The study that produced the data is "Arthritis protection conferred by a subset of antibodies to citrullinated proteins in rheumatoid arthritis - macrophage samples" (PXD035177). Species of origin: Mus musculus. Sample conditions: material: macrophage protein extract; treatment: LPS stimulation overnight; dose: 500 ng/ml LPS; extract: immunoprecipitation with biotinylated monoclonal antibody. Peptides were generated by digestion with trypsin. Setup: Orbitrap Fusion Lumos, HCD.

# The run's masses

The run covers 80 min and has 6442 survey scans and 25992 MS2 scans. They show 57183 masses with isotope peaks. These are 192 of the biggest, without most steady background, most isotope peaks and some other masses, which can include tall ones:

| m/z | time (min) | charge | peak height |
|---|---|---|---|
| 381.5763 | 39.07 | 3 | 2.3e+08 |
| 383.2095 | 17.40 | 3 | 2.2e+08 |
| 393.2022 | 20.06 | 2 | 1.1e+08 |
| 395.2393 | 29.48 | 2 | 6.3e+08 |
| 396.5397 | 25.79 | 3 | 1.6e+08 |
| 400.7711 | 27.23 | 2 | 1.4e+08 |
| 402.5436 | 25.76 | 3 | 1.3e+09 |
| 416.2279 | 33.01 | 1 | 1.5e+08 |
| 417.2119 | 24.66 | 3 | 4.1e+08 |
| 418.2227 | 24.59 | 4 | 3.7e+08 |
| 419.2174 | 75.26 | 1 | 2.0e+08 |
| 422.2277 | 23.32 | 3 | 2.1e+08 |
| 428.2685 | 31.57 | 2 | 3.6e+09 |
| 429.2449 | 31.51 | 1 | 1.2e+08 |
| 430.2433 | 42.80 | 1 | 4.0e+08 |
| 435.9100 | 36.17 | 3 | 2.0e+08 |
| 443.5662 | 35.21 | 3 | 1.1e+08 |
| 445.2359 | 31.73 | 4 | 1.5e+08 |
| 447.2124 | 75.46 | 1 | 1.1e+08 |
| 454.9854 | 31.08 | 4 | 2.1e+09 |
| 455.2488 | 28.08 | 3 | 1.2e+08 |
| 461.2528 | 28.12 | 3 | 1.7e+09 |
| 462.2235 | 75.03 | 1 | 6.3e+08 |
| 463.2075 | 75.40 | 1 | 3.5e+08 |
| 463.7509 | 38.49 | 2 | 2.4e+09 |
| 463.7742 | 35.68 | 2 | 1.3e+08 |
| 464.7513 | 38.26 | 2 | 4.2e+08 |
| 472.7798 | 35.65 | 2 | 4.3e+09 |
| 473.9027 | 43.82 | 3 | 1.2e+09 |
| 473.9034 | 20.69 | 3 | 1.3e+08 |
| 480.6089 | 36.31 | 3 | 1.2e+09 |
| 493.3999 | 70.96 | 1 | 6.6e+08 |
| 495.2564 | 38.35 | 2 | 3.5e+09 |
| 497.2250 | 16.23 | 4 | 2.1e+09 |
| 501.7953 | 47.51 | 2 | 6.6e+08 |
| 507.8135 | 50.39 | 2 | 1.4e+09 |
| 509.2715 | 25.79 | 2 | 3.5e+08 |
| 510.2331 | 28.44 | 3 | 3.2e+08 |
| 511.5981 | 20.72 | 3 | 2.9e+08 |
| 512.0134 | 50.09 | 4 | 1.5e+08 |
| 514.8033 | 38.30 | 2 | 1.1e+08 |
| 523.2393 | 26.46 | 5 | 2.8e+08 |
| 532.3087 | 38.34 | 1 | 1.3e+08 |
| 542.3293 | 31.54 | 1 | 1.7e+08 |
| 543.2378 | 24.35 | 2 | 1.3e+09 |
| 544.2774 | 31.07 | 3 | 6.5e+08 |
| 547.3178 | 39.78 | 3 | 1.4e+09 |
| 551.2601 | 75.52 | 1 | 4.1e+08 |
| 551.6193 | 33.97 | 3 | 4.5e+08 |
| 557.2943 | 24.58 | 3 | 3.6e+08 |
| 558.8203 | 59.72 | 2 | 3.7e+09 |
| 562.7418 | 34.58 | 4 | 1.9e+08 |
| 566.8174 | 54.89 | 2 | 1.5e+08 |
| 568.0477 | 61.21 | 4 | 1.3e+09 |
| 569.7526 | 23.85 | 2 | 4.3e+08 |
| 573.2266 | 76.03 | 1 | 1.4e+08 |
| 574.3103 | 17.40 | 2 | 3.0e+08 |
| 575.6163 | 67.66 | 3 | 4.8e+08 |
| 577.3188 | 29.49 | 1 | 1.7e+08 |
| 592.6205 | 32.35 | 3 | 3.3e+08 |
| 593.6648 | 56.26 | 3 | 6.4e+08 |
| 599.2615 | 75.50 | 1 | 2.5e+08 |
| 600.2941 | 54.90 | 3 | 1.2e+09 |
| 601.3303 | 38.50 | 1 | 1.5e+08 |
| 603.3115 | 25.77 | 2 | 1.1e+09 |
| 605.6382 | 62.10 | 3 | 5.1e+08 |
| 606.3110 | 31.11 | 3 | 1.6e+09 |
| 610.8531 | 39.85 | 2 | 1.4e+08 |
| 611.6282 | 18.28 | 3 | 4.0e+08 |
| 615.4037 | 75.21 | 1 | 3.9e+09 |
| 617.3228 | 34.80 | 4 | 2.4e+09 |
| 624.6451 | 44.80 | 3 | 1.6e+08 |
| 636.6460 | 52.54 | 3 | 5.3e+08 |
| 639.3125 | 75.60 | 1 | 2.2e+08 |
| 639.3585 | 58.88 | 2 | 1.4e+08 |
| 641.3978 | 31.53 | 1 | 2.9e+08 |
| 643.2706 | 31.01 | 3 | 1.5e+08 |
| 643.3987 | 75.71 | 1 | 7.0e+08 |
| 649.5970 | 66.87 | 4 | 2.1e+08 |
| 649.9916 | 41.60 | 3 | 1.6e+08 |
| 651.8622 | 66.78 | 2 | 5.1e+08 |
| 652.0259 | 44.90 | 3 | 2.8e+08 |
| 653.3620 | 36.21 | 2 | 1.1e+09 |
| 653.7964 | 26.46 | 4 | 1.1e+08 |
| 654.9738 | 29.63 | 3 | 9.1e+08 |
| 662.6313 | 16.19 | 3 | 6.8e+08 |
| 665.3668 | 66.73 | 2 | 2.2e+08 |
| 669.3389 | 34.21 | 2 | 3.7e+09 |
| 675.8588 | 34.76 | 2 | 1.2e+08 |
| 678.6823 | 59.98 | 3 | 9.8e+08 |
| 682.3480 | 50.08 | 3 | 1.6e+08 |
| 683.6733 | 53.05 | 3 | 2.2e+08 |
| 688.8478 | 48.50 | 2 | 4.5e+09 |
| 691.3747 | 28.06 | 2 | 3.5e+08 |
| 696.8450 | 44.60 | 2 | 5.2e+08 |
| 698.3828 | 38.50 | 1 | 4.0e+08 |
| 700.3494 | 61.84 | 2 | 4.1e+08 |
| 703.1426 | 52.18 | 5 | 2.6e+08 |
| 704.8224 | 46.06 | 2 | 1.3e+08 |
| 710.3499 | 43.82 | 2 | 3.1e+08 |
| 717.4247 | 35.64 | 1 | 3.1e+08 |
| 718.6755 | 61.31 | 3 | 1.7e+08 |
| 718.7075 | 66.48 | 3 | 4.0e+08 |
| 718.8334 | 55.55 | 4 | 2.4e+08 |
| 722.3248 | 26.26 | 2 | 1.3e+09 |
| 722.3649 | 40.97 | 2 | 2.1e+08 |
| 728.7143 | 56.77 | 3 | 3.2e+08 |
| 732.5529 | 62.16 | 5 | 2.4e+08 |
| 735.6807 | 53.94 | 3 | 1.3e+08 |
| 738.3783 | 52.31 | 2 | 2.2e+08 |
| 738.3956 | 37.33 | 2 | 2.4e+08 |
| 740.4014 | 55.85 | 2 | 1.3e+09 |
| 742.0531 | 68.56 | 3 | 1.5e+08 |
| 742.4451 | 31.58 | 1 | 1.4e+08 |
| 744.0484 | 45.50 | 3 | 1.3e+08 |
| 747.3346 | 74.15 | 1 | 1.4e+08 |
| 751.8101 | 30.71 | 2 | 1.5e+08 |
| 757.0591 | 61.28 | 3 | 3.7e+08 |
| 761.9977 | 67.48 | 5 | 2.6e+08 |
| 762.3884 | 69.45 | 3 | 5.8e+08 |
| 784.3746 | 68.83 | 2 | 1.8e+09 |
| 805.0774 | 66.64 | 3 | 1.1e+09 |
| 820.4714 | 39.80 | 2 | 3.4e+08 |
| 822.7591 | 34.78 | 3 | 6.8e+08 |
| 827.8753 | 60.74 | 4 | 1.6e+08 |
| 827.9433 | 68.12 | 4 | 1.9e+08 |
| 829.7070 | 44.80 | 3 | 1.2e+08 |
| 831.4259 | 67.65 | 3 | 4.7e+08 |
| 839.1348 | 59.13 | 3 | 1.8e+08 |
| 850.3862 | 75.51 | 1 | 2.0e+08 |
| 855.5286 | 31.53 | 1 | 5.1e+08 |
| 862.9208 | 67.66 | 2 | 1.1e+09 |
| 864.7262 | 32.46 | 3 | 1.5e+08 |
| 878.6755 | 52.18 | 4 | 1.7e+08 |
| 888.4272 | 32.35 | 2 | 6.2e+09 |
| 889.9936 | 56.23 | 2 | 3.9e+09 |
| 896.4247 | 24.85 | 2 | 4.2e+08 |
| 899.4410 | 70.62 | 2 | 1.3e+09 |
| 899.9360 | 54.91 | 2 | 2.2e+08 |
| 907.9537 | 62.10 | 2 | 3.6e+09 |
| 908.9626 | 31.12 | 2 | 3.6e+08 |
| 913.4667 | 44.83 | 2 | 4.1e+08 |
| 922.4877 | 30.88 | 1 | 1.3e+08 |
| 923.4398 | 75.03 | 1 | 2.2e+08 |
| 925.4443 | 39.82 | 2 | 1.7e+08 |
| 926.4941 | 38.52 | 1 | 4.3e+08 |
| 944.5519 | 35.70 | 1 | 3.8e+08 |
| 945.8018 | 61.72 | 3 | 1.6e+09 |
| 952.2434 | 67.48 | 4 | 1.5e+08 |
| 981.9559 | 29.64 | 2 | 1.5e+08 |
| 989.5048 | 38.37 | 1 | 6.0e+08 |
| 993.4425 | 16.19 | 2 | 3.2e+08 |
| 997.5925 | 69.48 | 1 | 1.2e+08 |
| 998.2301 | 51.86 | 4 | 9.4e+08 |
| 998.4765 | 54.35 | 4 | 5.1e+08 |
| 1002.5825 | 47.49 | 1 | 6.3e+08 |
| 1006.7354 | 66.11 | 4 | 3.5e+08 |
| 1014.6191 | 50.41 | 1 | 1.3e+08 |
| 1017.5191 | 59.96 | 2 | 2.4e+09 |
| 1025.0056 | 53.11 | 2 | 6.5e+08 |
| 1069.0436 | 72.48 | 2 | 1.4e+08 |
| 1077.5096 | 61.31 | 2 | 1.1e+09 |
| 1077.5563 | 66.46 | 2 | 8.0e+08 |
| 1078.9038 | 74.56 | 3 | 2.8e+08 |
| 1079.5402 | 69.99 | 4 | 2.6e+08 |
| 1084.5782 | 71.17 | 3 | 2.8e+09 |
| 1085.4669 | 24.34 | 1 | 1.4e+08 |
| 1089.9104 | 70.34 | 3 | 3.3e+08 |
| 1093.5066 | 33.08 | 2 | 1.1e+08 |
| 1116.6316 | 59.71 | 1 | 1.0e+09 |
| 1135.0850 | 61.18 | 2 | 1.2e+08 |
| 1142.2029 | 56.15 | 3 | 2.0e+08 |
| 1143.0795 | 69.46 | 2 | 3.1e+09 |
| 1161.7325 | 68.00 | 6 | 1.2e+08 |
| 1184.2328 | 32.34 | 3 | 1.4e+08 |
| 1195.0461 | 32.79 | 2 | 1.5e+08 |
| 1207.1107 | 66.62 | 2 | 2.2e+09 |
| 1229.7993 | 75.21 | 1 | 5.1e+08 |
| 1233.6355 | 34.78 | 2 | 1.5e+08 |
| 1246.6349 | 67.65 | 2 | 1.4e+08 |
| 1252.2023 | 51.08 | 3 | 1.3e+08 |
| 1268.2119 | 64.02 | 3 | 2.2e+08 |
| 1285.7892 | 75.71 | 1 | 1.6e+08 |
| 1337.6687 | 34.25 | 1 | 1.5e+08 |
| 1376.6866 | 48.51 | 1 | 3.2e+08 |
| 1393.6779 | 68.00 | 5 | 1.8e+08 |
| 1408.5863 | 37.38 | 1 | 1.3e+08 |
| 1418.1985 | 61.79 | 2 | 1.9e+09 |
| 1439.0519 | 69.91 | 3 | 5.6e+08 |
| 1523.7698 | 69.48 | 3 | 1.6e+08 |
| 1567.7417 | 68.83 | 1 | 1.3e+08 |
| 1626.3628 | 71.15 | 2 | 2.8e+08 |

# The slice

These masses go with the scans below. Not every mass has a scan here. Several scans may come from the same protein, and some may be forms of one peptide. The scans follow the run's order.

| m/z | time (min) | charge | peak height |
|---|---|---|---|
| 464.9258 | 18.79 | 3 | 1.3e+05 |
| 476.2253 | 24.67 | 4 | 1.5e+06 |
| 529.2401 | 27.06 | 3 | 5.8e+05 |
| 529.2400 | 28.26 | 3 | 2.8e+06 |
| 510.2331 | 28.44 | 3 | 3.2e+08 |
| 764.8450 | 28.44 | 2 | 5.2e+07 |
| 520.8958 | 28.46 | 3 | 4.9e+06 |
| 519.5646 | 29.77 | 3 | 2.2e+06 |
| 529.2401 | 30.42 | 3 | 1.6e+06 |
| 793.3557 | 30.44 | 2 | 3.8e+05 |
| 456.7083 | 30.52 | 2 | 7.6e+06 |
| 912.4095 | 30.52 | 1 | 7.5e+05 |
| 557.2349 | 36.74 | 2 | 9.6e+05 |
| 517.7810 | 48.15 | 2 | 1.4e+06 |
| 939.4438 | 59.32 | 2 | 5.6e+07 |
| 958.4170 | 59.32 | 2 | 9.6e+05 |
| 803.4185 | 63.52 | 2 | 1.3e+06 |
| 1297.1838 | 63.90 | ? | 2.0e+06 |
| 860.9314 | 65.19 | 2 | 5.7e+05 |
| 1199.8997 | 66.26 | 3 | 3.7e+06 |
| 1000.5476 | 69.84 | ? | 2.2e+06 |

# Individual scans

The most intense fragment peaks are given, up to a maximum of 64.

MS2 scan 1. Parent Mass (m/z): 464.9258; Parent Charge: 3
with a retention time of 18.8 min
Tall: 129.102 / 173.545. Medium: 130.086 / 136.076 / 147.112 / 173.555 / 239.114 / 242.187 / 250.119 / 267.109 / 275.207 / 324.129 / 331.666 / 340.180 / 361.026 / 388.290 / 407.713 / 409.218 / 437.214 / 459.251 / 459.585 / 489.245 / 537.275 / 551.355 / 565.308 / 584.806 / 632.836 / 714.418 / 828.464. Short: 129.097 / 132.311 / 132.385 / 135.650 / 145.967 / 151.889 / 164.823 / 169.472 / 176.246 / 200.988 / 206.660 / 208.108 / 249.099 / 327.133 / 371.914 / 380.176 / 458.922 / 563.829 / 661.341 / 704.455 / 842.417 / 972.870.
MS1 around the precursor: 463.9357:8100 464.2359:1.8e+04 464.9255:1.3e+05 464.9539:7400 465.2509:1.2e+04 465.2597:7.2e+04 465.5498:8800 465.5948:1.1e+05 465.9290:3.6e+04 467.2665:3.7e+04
Putative peptide: HEGLKNYYLKK (confidence 99%)
From: Immunoglobulin heavy constant gamma 2B (Ighg2b, P01867)
Annotated peaks:
  129.102 y1-H2O
  130.086 y1-NH3
  136.076 Imm-Y
  147.112 y1
  239.114 a2
  242.187 int(LK)
  249.099 b2-H2O
  267.109 b2
  275.207 y2
  324.129 b3
  327.133 int(YY)
  331.666 b6-NH3++
  340.180 b6++
  388.290 y3
  409.218 a4
  437.214 b4
  458.922 precursor-H2O+++
  459.251 precursor-NH3+++
  459.585 precursor-NH3+++ 13C
  551.355 y4
  563.829 y9++
  565.308 b5
  661.341 b6-H2O
  714.418 y5
  828.464 y6
  842.417 b7

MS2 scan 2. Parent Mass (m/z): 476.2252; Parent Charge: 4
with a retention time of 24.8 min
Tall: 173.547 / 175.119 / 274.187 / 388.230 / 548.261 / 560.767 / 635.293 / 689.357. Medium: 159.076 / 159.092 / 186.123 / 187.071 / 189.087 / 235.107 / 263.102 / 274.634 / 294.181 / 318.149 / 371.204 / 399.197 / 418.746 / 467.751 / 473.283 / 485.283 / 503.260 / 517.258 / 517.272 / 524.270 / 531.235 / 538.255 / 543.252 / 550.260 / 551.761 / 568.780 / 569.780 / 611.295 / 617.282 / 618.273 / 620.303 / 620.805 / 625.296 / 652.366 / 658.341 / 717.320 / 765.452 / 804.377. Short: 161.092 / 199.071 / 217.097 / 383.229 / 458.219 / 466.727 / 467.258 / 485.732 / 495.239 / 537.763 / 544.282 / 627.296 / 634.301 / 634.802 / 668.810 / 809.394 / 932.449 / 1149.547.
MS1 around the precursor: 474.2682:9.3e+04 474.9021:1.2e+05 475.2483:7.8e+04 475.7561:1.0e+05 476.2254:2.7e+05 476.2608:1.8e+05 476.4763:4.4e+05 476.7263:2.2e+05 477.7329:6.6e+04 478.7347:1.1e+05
Putative peptide: (cam)-TSKWEKTDSFSC(cam)NVR (confidence 45%); or TSKWEK(cam)TDSFSC(cam)NVR (confidence 15%); or something else (confidence 40%)
Same sequence; the site is what is uncertain.
From: Immunoglobulin heavy constant gamma 2B (Ighg2b, P01867), if the peptide is right
Annotated peaks (first sequence):
  159.076 b1
  159.092 Imm-W
  175.119 y1
  217.097 int(SF-H2O)
  235.107 int(SF)
  274.187 y2
  274.634 y4++
  318.149 y5++
  371.204 y3-NH3
  388.230 y3
  531.235 y4-NH3
  543.252 b4-NH3
  548.261 y4
  551.761 b9-H2O++
  560.767 b9++
  617.282 y5-H2O
  625.296 b10-H2O++
  634.301 b10++
  634.802 b10++ 13C
  635.293 y5
  668.810 b11-H2O++

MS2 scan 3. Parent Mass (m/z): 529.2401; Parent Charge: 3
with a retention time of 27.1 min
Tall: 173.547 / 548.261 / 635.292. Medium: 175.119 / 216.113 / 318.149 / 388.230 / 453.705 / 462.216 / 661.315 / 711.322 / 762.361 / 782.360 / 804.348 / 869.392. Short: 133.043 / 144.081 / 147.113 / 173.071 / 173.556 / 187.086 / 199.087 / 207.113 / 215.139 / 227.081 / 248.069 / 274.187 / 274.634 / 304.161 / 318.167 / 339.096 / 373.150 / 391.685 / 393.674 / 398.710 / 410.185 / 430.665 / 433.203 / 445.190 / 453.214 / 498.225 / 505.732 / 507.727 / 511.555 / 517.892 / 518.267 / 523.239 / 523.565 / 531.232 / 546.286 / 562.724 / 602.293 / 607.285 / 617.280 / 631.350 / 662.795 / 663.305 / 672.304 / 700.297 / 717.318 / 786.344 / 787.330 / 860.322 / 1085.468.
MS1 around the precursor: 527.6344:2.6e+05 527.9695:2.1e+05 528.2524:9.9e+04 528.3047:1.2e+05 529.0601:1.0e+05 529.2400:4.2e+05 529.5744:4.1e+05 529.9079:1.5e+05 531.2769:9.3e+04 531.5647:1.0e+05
Putative peptide: (cam)-WEKTDSFSC(cam)NVR (confidence 70%); or something else (confidence 30%)
From: Immunoglobulin heavy constant gamma 2B (Ighg2b, P01867), if the peptide is right
Annotated peaks:
  133.043 Imm-C(cam)
  175.119 y1
  216.113 a1
  248.069 int(SC(cam))
  274.187 y2
  274.634 y4++
  318.149 y5++
  373.150 b2
  388.230 y3
  391.685 y6++
  393.674 b6-H2O++
  523.239 precursor-H2O+++
  523.565 precursor-NH3+++
  531.232 y4-NH3
  548.261 y4
  602.293 b4
  607.285 y10++
  617.280 y5-H2O
  635.292 y5
  662.795 y11-H2O++
  700.297 b5-NH3
  717.318 b5
  782.360 y6
  786.344 b6-H2O
  787.330 b6-NH3
  804.348 b6
  869.392 y7
  1085.468 y9

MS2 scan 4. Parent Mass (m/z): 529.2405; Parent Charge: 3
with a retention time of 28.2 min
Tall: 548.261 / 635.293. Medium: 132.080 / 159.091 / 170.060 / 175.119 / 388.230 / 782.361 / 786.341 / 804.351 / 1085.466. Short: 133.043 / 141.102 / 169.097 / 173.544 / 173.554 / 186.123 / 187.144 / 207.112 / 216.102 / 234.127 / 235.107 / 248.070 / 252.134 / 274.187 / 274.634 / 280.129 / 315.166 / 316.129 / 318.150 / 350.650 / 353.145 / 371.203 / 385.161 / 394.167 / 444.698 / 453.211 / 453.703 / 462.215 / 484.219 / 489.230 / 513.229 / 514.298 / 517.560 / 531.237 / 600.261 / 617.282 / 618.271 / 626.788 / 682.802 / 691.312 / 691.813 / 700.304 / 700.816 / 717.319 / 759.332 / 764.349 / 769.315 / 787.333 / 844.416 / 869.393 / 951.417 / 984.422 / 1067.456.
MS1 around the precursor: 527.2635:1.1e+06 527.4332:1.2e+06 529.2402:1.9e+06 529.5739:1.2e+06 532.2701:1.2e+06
Putative peptide: WEK(cam)TDSFSC(cam)NVR (confidence 60%); or (cam)-WEKTDSFSC(cam)NVR (confidence 15%); or something else (confidence 25%)
Same sequence; the site is what is uncertain.
From: Immunoglobulin heavy constant gamma 2B (Ighg2b, P01867), if the peptide is right
Annotated peaks (first sequence):
  133.043 Imm-C(cam)
  159.091 Imm-W
  175.119 y1
  207.112 int(SF-CO)
  235.107 int(SF)
  248.070 int(SC(cam))
  274.187 y2
  274.634 y4++
  315.166 int(EK(cam))
  316.129 b2
  318.150 y5++
  350.650 b5-NH3++
  371.203 y3-NH3
  388.230 y3
  394.167 b6-NH3++
  484.219 b3-NH3
  489.230 int(K(cam)TDS)
  531.237 y4-NH3
  548.261 y4
  617.282 y5-H2O
  618.271 y5-NH3
  626.788 y10-H2O++
  635.293 y5
  691.312 y11-H2O++
  691.813 y11-H2O++ 13C
  717.319 b5
  764.349 y6-H2O
  782.361 y6
  786.341 b6-H2O
  804.351 b6
  869.393 y7
  951.417 b7
  984.422 y8
  1067.456 y9-H2O
  1085.466 y9

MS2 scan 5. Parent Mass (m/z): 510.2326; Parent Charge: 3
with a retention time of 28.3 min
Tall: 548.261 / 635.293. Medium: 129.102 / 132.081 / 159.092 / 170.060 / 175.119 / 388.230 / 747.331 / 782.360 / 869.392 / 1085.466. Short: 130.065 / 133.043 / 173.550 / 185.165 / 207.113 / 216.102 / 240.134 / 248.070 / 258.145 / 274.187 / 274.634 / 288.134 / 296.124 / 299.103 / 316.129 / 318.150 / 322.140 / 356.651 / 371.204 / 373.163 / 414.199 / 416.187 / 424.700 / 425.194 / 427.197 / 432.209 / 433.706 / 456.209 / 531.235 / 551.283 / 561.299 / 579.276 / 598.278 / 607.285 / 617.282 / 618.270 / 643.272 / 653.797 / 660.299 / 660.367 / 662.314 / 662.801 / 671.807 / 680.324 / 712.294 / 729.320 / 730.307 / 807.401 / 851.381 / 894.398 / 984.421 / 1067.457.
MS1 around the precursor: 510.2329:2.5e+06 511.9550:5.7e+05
Putative peptide: WEKTDSFSC(cam)NVR (confidence 99%)
From: Immunoglobulin heavy constant gamma 2B (Ighg2b, P01867)
Annotated peaks:
  133.043 Imm-C(cam)
  159.092 Imm-W
  175.119 y1
  240.134 int(EK-H2O)
  248.070 int(SC(cam))
  258.145 int(EK)
  274.187 y2
  274.634 y4++
  288.134 a2
  316.129 b2
  318.150 y5++
  322.140 b5-NH3++
  371.204 y3-NH3
  388.230 y3
  427.197 b3-NH3
  432.209 int(KTDS)
  531.235 y4-NH3
  548.261 y4
  598.278 y10-H2O++
  607.285 y10++
  617.282 y5-H2O
  618.270 y5-NH3
  635.293 y5
  643.272 b5-NH3
  660.299 b5
  662.801 y11-H2O++
  671.807 y11++
  729.320 b6-H2O
  730.307 b6-NH3
  747.331 b6
  782.360 y6
  851.381 y7-H2O
  869.392 y7
  894.398 b7
  984.421 y8
  1067.457 y9-H2O
  1085.466 y9

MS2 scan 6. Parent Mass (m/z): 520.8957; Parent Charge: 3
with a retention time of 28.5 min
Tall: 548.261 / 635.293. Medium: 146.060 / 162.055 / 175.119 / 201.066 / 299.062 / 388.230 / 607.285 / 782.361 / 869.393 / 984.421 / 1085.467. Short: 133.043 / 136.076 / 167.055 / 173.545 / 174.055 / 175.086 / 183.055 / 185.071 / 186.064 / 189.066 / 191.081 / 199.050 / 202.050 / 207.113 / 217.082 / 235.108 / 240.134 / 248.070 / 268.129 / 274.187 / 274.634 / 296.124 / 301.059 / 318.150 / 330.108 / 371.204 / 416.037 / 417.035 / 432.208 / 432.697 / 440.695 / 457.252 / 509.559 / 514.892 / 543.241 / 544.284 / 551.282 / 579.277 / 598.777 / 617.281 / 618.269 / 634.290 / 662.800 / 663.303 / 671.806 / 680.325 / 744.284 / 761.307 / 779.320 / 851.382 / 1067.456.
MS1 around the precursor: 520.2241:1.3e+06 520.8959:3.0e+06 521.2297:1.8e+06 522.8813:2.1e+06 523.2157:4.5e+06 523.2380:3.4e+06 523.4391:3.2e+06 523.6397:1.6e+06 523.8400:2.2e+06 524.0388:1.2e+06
Compared with scan 5, this peptide measures about 31.99 Da heavier. Recurring here: that scan's y5, y5++, y6, y7, y8, y9, y10++ and y11++. Shifted by that mass: that scan's b6 to 779.320.
Putative peptide: W(diox)EKTDSFSC(cam)NVR (confidence 90%)
From: Immunoglobulin heavy constant gamma 2B (Ighg2b, P01867)
Annotated peaks:
  133.043 Imm-C(cam)
  175.119 y1
  191.081 a1
  207.113 int(SF-CO)
  217.082 int(TD)
  235.108 int(SF)
  248.070 int(SC(cam))
  274.187 y2
  274.634 y4++
  318.150 y5++
  330.108 b2-H2O
  371.204 y3-NH3
  388.230 y3
  432.208 int(KTDS)
  514.892 precursor-H2O+++
  543.241 y9++
  548.261 y4
  598.777 y10-NH3++
  607.285 y10++
  617.281 y5-H2O
  618.269 y5-NH3
  635.293 y5
  662.800 y11-H2O++
  663.303 y11-H2O++ 13C
  671.806 y11++
  761.307 b6-H2O
  779.320 b6
  782.361 y6
  851.382 y7-H2O
  869.393 y7
  984.421 y8
  1067.456 y9-H2O
  1085.467 y9

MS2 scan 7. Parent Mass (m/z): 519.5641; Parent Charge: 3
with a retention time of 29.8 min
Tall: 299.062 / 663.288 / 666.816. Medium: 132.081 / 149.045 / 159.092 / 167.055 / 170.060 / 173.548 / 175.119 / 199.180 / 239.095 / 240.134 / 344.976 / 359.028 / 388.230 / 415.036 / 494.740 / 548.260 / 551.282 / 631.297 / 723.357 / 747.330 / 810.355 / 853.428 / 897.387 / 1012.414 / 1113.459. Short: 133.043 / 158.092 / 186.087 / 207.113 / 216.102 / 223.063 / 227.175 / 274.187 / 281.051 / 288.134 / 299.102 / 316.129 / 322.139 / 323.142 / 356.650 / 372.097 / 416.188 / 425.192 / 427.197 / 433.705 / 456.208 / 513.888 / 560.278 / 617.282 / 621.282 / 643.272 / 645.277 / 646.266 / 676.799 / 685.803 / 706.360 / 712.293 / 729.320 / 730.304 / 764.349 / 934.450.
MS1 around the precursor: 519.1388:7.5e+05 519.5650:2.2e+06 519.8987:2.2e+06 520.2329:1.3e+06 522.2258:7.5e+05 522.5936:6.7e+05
Against scan 5, the neutral mass is about 27.99 Da heavier. Shared peaks include scan 5's b2, b6, y1, y2, y3 and y4. Moved by the same mass: that scan's y5 to 663.288, y6 to 810.355, y7 to 897.387, y8 to 1012.414, y9 to 1113.459.
Putative peptide: WEKTDSFS(fo)C(cam)NVR (confidence 90%)
From: Immunoglobulin heavy constant gamma 2B (Ighg2b, P01867)
Annotated peaks:
  133.043 Imm-C(cam)
  158.092 y1-NH3
  159.092 Imm-W
  175.119 y1
  274.187 y2
  288.134 a2
  316.129 b2
  322.139 b5-NH3++
  323.142 y5-H2O++
  388.230 y3
  427.197 b3-NH3
  513.888 precursor-NH3+++
  548.260 y4
  621.282 y10++
  643.272 b5-NH3
  645.277 y5-H2O
  646.266 y5-NH3
  663.288 y5
  676.799 y11-H2O++
  685.803 y11++
  729.320 b6-H2O
  730.304 b6-NH3
  747.330 b6
  810.355 y6
  897.387 y7
  1012.414 y8
  1113.459 y9

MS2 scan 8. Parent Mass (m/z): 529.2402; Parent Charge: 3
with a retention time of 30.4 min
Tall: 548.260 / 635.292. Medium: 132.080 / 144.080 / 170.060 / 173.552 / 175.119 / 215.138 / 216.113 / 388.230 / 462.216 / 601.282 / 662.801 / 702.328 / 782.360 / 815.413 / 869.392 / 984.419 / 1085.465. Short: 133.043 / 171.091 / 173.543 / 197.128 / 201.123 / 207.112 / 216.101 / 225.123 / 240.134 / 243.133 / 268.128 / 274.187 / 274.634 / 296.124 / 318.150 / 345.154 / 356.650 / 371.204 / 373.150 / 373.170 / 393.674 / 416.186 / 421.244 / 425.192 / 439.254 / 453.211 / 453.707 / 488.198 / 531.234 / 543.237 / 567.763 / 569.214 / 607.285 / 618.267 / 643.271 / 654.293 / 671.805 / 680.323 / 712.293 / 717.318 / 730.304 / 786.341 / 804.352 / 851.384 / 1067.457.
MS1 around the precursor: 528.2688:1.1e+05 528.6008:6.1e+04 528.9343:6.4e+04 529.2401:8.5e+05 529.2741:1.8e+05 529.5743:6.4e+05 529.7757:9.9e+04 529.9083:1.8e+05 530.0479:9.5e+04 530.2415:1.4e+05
Compared with scan 5, this peptide measures about 57.02 Da heavier. Shared peaks include scan 5's y5, y5++, y6, y7, y8, y9, y10++ and y11++. Moved by the same mass: that scan's b2 to 373.150, b5 to 717.318, b6 to 804.352.
Putative peptide: (cam)-WEKTDSFSC(cam)NVR (confidence 85%); or something else (confidence 15%)
From: Immunoglobulin heavy constant gamma 2B (Ighg2b, P01867)
Annotated peaks:
  133.043 Imm-C(cam)
  175.119 y1
  216.113 a1
  274.187 y2
  274.634 y4++
  318.150 y5++
  345.154 a2
  371.204 y3-NH3
  373.150 b2
  388.230 y3
  393.674 b6-H2O++
  531.234 y4-NH3
  543.237 y9++
  548.260 y4
  607.285 y10++
  618.267 y5-NH3
  635.292 y5
  662.801 y11-H2O++
  671.805 y11++
  717.318 b5
  782.360 y6
  786.341 b6-H2O
  804.352 b6
  851.384 y7-H2O
  869.392 y7
  984.419 y8
  1067.457 y9-H2O
  1085.465 y9

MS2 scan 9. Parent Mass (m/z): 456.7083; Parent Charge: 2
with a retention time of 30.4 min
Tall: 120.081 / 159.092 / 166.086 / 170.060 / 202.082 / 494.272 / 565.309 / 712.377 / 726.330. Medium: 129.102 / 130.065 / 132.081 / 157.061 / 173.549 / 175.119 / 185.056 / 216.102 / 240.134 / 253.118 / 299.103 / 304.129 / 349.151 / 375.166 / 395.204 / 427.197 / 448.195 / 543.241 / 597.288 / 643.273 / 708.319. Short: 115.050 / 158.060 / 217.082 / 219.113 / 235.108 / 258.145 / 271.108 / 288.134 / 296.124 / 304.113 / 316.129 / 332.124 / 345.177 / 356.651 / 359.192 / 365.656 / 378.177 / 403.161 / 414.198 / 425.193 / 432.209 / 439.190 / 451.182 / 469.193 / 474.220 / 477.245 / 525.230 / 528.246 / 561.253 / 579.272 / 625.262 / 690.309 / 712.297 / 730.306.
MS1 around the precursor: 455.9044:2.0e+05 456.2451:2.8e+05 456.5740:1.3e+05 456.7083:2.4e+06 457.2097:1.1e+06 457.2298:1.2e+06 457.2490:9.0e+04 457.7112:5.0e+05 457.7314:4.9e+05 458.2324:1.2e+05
Relative to scan 5, the neutral mass is about 616.27 Da lighter. Recurring here: scan 5's b2. Shifted by that mass: scan 5's y6 to 166.086 (y1 here), y7 to 253.118 (y2 here), y9 to 469.193 (y4 here).
Putative peptide: WEKTDSF (confidence 99%)
From: Immunoglobulin heavy constant gamma 2B (Ighg2b, P01867)
Annotated peaks:
  120.081 Imm-F
  159.092 Imm-W
  166.086 y1
  235.108 y2-H2O
  253.118 y2
  288.134 a2
  304.113 int(TDS)
  316.129 b2
  345.177 int(KTD)
  359.192 int(EKT)
  365.656 b6-NH3++
  427.197 b3-NH3
  432.209 int(KTDS)
  448.195 precursor-NH3++
  451.182 y4-H2O
  469.193 y4
  474.220 int(EKTD)
  528.246 b4-NH3
  579.272 y5-H2O
  597.288 y5
  643.273 b5-NH3
  708.319 y6-H2O
  726.330 y6
  730.306 b6-NH3

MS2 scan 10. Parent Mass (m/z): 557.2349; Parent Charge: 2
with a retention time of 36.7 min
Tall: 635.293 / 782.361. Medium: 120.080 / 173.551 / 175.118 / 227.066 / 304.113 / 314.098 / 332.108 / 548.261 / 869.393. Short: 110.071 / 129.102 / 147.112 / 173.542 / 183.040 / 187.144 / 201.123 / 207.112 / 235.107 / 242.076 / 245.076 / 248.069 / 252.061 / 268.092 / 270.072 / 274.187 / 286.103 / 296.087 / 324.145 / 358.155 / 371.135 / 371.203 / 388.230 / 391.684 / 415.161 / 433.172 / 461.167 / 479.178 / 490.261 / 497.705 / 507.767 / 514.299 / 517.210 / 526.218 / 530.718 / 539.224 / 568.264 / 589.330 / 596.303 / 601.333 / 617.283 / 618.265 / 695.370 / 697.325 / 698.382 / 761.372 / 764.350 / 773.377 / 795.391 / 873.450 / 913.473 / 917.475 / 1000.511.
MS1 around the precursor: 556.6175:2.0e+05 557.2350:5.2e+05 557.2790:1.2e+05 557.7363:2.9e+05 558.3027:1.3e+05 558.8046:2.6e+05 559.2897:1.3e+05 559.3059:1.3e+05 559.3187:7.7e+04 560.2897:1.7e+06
Against scan 7, the neutral mass is about 443.22 Da lighter. Recurring here: scan 7's y1, y2, y3 and y4.
Putative peptide: (fo)-TDSFSC(cam)NVR (confidence 80%); or T(fo)DSFSC(cam)NVR (confidence 10%)
Same sequence; the site is what is uncertain.
From: Immunoglobulin heavy constant gamma 2B (Ighg2b, P01867)
Annotated peaks (first sequence):
  120.080 Imm-F
  175.118 y1
  207.112 int(SF-CO)
  227.066 b2-H2O
  235.107 int(SF)
  245.076 b2
  248.069 int(SC(cam))
  274.187 y2
  304.113 a3
  314.098 b3-H2O
  332.108 b3
  371.203 y3-NH3
  388.230 y3
  391.684 y6++
  461.167 b4-H2O
  479.178 b4
  548.261 y4
  617.283 y5-H2O
  618.265 y5-NH3
  635.293 y5
  764.350 y6-H2O
  782.361 y6
  869.393 y7

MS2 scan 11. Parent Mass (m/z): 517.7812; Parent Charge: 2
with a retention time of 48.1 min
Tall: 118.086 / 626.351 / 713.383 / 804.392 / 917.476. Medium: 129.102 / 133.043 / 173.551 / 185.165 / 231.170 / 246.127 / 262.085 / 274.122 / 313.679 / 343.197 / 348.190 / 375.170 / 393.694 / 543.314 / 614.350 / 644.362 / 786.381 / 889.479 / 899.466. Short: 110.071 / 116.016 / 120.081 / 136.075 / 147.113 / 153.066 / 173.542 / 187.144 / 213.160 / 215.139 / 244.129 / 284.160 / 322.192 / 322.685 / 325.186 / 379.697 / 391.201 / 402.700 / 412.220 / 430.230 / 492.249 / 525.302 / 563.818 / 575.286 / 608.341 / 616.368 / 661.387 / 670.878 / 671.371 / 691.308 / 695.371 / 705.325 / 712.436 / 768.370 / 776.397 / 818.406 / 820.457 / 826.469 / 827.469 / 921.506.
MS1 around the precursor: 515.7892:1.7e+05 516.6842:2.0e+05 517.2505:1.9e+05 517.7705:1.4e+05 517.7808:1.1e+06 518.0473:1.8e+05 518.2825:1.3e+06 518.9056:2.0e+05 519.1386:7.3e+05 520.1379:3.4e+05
Putative peptide: KDVSLTC(cam)LV (confidence 99%)
From: Immunoglobulin heavy constant gamma 2B (Ighg2b, P01867)
Annotated peaks:
  118.086 y1
  133.043 Imm-C(cam)
  187.144 int(LT-CO)
  213.160 y2-H2O
  215.139 int(LT)
  231.170 y2
  244.129 b2
  246.127 int(C(cam)L-CO)
  262.085 int(TC(cam))
  274.122 int(C(cam)L)
  313.679 b6-H2O++
  322.685 b6++
  325.186 b3-H2O
  343.197 b3
  375.170 int(LTC(cam))
  391.201 y3
  393.694 b7-H2O++
  402.700 b7++
  412.220 b4-H2O
  430.230 b4
  492.249 y4
  525.302 b5-H2O
  543.314 b5
  616.368 a6
  626.351 b6-H2O
  644.362 b6
  776.397 a7
  786.381 b7-H2O
  804.392 b7
  889.479 a8
  899.466 b8-H2O
  917.476 b8

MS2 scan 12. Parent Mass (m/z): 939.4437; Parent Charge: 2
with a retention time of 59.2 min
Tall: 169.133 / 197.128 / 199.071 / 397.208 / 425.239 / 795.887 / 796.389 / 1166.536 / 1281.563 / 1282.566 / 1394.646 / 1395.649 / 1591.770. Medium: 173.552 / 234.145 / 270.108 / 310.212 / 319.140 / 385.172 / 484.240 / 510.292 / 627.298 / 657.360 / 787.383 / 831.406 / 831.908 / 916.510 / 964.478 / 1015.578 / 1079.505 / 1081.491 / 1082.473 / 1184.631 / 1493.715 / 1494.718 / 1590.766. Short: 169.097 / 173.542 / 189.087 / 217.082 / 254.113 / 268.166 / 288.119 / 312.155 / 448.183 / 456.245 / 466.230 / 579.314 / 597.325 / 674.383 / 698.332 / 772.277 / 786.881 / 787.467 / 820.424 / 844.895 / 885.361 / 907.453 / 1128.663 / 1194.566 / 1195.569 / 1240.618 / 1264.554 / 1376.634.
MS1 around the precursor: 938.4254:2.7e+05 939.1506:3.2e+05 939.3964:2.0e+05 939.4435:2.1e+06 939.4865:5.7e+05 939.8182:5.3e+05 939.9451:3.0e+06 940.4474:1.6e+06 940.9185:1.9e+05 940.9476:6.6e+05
Putative peptide: DTAPVLDSDGSYFIYSK (confidence 99%)
From: Immunoglobulin heavy constant gamma 2B (Ighg2b, P01867)
Annotated peaks:
  169.097 int(AP)
  169.133 int(PV-CO)
  189.087 a2
  197.128 int(PV)
  199.071 b2-H2O
  217.082 b2
  234.145 y2
  268.166 int(APV)
  270.108 b3-H2O
  288.119 b3
  310.212 int(PVL)
  385.172 b4
  397.208 y3
  425.239 int(PVLD)
  456.245 a5
  466.230 b5-H2O
  484.240 b5
  510.292 y4
  579.314 b6-H2O
  597.325 b6
  627.298 int(PVLDSD)
  657.360 y5
  786.881 y14-H2O++
  795.887 y14++
  796.389 y14++ 13C
  820.424 y6
  831.406 y15++
  831.908 y15++ 13C
  907.453 y7
  964.478 y8
  1079.505 y9
  1166.536 y10
  1281.563 y11
  1282.566 y11 13C
  1376.634 y12-H2O
  1394.646 y12
  1395.649 y12 13C
  1493.715 y13
  1494.718 y13 13C
  1590.766 y14
  1591.770 y14 13C

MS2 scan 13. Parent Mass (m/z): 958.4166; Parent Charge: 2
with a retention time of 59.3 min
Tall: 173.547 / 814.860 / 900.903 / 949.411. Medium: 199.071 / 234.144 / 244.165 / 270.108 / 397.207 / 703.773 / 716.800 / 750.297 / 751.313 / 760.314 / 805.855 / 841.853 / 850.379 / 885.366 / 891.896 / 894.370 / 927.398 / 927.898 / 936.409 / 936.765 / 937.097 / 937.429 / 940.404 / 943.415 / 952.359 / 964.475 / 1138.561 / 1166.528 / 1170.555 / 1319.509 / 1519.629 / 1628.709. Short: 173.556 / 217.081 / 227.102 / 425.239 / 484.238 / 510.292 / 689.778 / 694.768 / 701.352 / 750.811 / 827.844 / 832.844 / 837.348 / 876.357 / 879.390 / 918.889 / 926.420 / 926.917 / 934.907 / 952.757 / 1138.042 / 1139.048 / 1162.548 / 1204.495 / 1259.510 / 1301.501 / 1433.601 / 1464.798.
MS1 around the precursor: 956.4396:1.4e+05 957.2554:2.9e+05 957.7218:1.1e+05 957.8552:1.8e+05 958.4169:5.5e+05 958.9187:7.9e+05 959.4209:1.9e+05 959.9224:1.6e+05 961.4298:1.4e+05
Relative to scan 12, this peptide measures about 37.95 Da heavier. The peaks in common include that scan's b2, b5, y2, y3, y4, y8 and y10. Shifted by that mass, divided by the ion's charge: scan 12's y11 to 1319.509, y14 to 1628.709, y14++ to 814.860, y15++ to 850.379.
Putative peptide: DTAPVLDSDGSYFIYSK plus a calcium ion in place of two protons (+37.947 Da), site not determined (confidence 90%)
From: Immunoglobulin heavy constant gamma 2B (Ighg2b, P01867)
Annotated peaks:
  199.071 b2-H2O
  217.081 b2
  234.144 y2
  270.108 b3-H2O
  397.207 y3
  484.238 b5
  510.292 y4
  716.800 y12++
  750.297 b7
  805.855 y14-H2O++
  814.860 y14++
  850.379 y15++
  891.896 y16-H2O++
  900.903 y16++
  949.411 precursor-H2O++
  952.359 b9
  964.475 y8
  1166.528 y10
  1301.501 y11-H2O
  1319.509 y11
  1519.629 b14
  1628.709 y14

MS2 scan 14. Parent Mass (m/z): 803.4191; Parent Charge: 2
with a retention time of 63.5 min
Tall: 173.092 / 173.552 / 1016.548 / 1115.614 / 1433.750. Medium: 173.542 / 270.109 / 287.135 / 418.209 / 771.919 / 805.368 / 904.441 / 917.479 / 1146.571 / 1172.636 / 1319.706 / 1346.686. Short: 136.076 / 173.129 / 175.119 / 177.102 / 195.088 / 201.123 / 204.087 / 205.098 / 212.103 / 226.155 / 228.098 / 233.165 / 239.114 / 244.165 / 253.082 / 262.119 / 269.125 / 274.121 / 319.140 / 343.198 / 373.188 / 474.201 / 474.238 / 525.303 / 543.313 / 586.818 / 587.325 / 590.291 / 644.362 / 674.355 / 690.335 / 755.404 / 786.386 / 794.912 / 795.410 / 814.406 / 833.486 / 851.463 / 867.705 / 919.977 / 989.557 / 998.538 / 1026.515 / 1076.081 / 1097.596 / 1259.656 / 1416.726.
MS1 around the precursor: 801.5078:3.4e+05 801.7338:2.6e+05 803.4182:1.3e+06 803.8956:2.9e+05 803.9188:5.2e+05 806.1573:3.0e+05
Against scan 11, this peptide measures about 571.28 Da heavier. The peaks in common include that scan's b3, b5, b6 and b8.
Putative peptide: KDVSLTC(cam)LVVGFNPG (confidence 99%)
From: Immunoglobulin heavy constant gamma 2B (Ighg2b, P01867)
Annotated peaks:
  173.092 y2
  173.129 int(SL-CO)
  177.102 int(GF-CO)
  201.123 int(SL)
  205.098 int(GF)
  212.103 int(NP)
  262.119 int(FN)
  269.125 y3-H2O
  270.109 y3-NH3
  274.121 int(C(cam)L)
  287.135 y3
  319.140 int(GFN)
  343.198 b3
  373.188 int(C(cam)LV)
  418.209 int(VGFN)
  474.201 y5-NH3
  474.238 int(TC(cam)LV)
  525.303 b5-H2O
  543.313 b5
  586.818 b11++
  587.325 b11++ 13C
  590.291 y6
  644.362 b6
  786.386 b7-H2O
  794.912 precursor-NH3++
  795.410 precursor-NH3++ 13C
  917.479 b8
  998.538 b9-H2O
  1016.548 b9
  1097.596 b10-H2O
  1115.614 b10
  1172.636 b11
  1319.706 b12
  1416.726 b13-NH3
  1433.750 b13

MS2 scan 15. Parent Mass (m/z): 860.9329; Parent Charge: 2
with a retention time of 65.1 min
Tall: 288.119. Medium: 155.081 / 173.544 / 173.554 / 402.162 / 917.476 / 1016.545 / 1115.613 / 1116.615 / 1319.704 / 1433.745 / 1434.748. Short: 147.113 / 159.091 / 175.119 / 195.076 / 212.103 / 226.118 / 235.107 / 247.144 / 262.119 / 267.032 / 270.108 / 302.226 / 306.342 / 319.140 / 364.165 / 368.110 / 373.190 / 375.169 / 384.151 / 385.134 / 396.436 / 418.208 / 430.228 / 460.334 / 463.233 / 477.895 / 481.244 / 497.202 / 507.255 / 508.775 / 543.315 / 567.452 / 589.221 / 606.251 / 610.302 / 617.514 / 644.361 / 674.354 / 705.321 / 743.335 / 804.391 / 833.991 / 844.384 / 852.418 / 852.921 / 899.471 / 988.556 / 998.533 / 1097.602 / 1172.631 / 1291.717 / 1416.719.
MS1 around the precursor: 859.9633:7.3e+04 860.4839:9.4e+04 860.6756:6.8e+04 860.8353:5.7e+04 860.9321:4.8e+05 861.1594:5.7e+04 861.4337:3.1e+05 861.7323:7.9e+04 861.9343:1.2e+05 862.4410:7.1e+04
Compared with scan 14, the neutral mass is about 115.03 Da heavier. The peaks in common include scan 14's b5, b6, b8, b9, b10, b11, b12 and b13. Shifted by that mass: scan 14's y2 to 288.119 (y3 here), y3 to 402.162 (y4 here), y6 to 705.321 (y7 here).
Putative peptide: KDVSLTC(cam)LVVGFNPGD (confidence 99%)
From: Immunoglobulin heavy constant gamma 2B (Ighg2b, P01867)
Annotated peaks:
  155.081 int(PG)
  212.103 int(NP)
  226.118 b2-H2O
  262.119 int(FN)
  270.108 y3-H2O
  288.119 y3
  319.140 int(GFN)
  373.190 int(C(cam)LV)
  375.169 int(LTC(cam))
  384.151 y4-H2O
  385.134 y4-NH3
  402.162 y4
  418.208 int(VGFN)
  430.228 b4
  508.775 b9++
  543.315 b5
  589.221 y6-NH3
  606.251 y6
  644.361 b6
  705.321 y7
  804.391 b7
  852.418 precursor-NH3++
  852.921 precursor-NH3++ 13C
  899.471 b8-H2O
  917.476 b8
  988.556 a9
  998.533 b9-H2O
  1016.545 b9
  1097.602 b10-H2O
  1115.613 b10
  1116.615 b10 13C
  1172.631 b11
  1319.704 b12
  1416.719 b13-NH3
  1433.745 b13
  1434.748 b13 13C

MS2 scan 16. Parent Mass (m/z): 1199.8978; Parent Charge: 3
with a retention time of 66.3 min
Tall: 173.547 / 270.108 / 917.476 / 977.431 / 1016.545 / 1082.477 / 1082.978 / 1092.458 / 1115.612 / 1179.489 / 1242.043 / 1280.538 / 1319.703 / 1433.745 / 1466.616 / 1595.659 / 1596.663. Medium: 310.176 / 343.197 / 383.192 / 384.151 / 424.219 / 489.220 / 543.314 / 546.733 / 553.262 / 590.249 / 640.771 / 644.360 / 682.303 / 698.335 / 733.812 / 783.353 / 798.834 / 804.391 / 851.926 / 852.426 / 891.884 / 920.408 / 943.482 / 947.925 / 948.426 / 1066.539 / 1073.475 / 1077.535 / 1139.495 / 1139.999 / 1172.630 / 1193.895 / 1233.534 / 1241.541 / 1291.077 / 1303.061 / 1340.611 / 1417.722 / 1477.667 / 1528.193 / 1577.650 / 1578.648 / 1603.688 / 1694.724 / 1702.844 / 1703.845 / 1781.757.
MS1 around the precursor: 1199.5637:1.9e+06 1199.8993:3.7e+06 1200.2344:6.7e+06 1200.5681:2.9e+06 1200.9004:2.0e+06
Putative peptide: KDVSLTC(cam)LVVGFNPGDISVEWTSN(deam)GHTEENYK with an M+1 precursor (confidence 90%)
From: Immunoglobulin heavy constant gamma 2B (Ighg2b, P01867)
Annotated peaks:
  270.108 int(PGD)
  310.176 y2
  343.197 b3
  383.192 int(PGDI)
  384.151 int(NPGD)
  424.219 y3
  489.220 y8++
  543.314 b5
  546.733 y9++
  553.262 y4
  590.249 y10++
  640.771 y11++
  644.360 b6
  682.303 y5
  733.812 y12++
  783.353 y6
  804.391 b7
  851.926 b16++
  852.426 b16++ 13C
  917.476 b8
  920.408 y7
  947.925 y16++
  948.426 y16++ 13C
  977.431 y8
  1016.545 b9
  1073.475 y19-H2O++
  1082.477 y19++
  1082.978 y19++ 13C
  1092.458 y9
  1115.612 b10
  1139.495 y20++
  1139.999 y20++ 13C
  1172.630 b11
  1179.489 y10
  1193.895 precursor-NH3+++
  1241.541 y22++
  1242.043 y22++ 13C
  1280.538 y11
  1291.077 y23++
  1319.703 b12
  1340.611 y24++
  1433.745 b13
  1466.616 y12
  1577.650 y13-H2O
  1578.648 y13-H2O 13C
  1595.659 y13
  1596.663 y13 13C
  1694.724 y14
  1702.844 b16
  1703.845 b16 13C
  1781.757 y15

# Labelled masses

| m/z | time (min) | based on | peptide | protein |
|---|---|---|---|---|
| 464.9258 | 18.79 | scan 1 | HEGLKNYYLKK | Ighg2b |
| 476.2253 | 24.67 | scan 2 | (cam)-TSKWEKTDSFSC(cam)NVR (only a guess) | Ighg2b, if the peptide is right |
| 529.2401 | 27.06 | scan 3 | (cam)-WEKTDSFSC(cam)NVR (uncertain) | Ighg2b, if the peptide is right |
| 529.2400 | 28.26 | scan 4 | WEK(cam)TDSFSC(cam)NVR (uncertain) | Ighg2b, if the peptide is right |
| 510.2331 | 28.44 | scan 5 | WEKTDSFSC(cam)NVR | Ighg2b |
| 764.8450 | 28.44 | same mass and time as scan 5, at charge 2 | WEKTDSFSC(cam)NVR | Ighg2b |
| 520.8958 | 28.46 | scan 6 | W(diox)EKTDSFSC(cam)NVR | Ighg2b |
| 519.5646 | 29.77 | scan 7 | WEKTDSFS(fo)C(cam)NVR | Ighg2b |
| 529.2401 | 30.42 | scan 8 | (cam)-WEKTDSFSC(cam)NVR | Ighg2b |
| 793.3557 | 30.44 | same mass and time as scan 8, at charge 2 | (cam)-WEKTDSFSC(cam)NVR | Ighg2b |
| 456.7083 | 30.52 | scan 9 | WEKTDSF | Ighg2b |
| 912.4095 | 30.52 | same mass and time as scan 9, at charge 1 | WEKTDSF | Ighg2b |
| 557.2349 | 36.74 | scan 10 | (fo)-TDSFSC(cam)NVR (site uncertain) | Ighg2b |
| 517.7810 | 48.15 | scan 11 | KDVSLTC(cam)LV | Ighg2b |
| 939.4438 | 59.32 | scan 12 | DTAPVLDSDGSYFIYSK | Ighg2b |
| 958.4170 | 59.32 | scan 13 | DTAPVLDSDGSYFIYSK and a calcium ion in place of two protons (+37.947 Da), position not fixed by the fragments | Ighg2b |
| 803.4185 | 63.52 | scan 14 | KDVSLTC(cam)LVVGFNPG | Ighg2b |
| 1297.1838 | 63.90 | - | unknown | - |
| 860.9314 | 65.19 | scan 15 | KDVSLTC(cam)LVVGFNPGD | Ighg2b |
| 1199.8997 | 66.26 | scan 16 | KDVSLTC(cam)LVVGFNPGDISVEWTSN(deam)GHTEENYK with an M+1 precursor | Ighg2b |
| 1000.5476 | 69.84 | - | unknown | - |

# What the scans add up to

- Scans 1, 5, 6, 7, 8, 9, 10, 11, 12, 13, 14, 15 and 16: 9 peptides of Immunoglobulin heavy constant gamma 2B (Ighg2b, P01867). These scans cover residues 249-297 and 305-327 of its 404 residues. Scans 2, 3 and 4 may belong here too.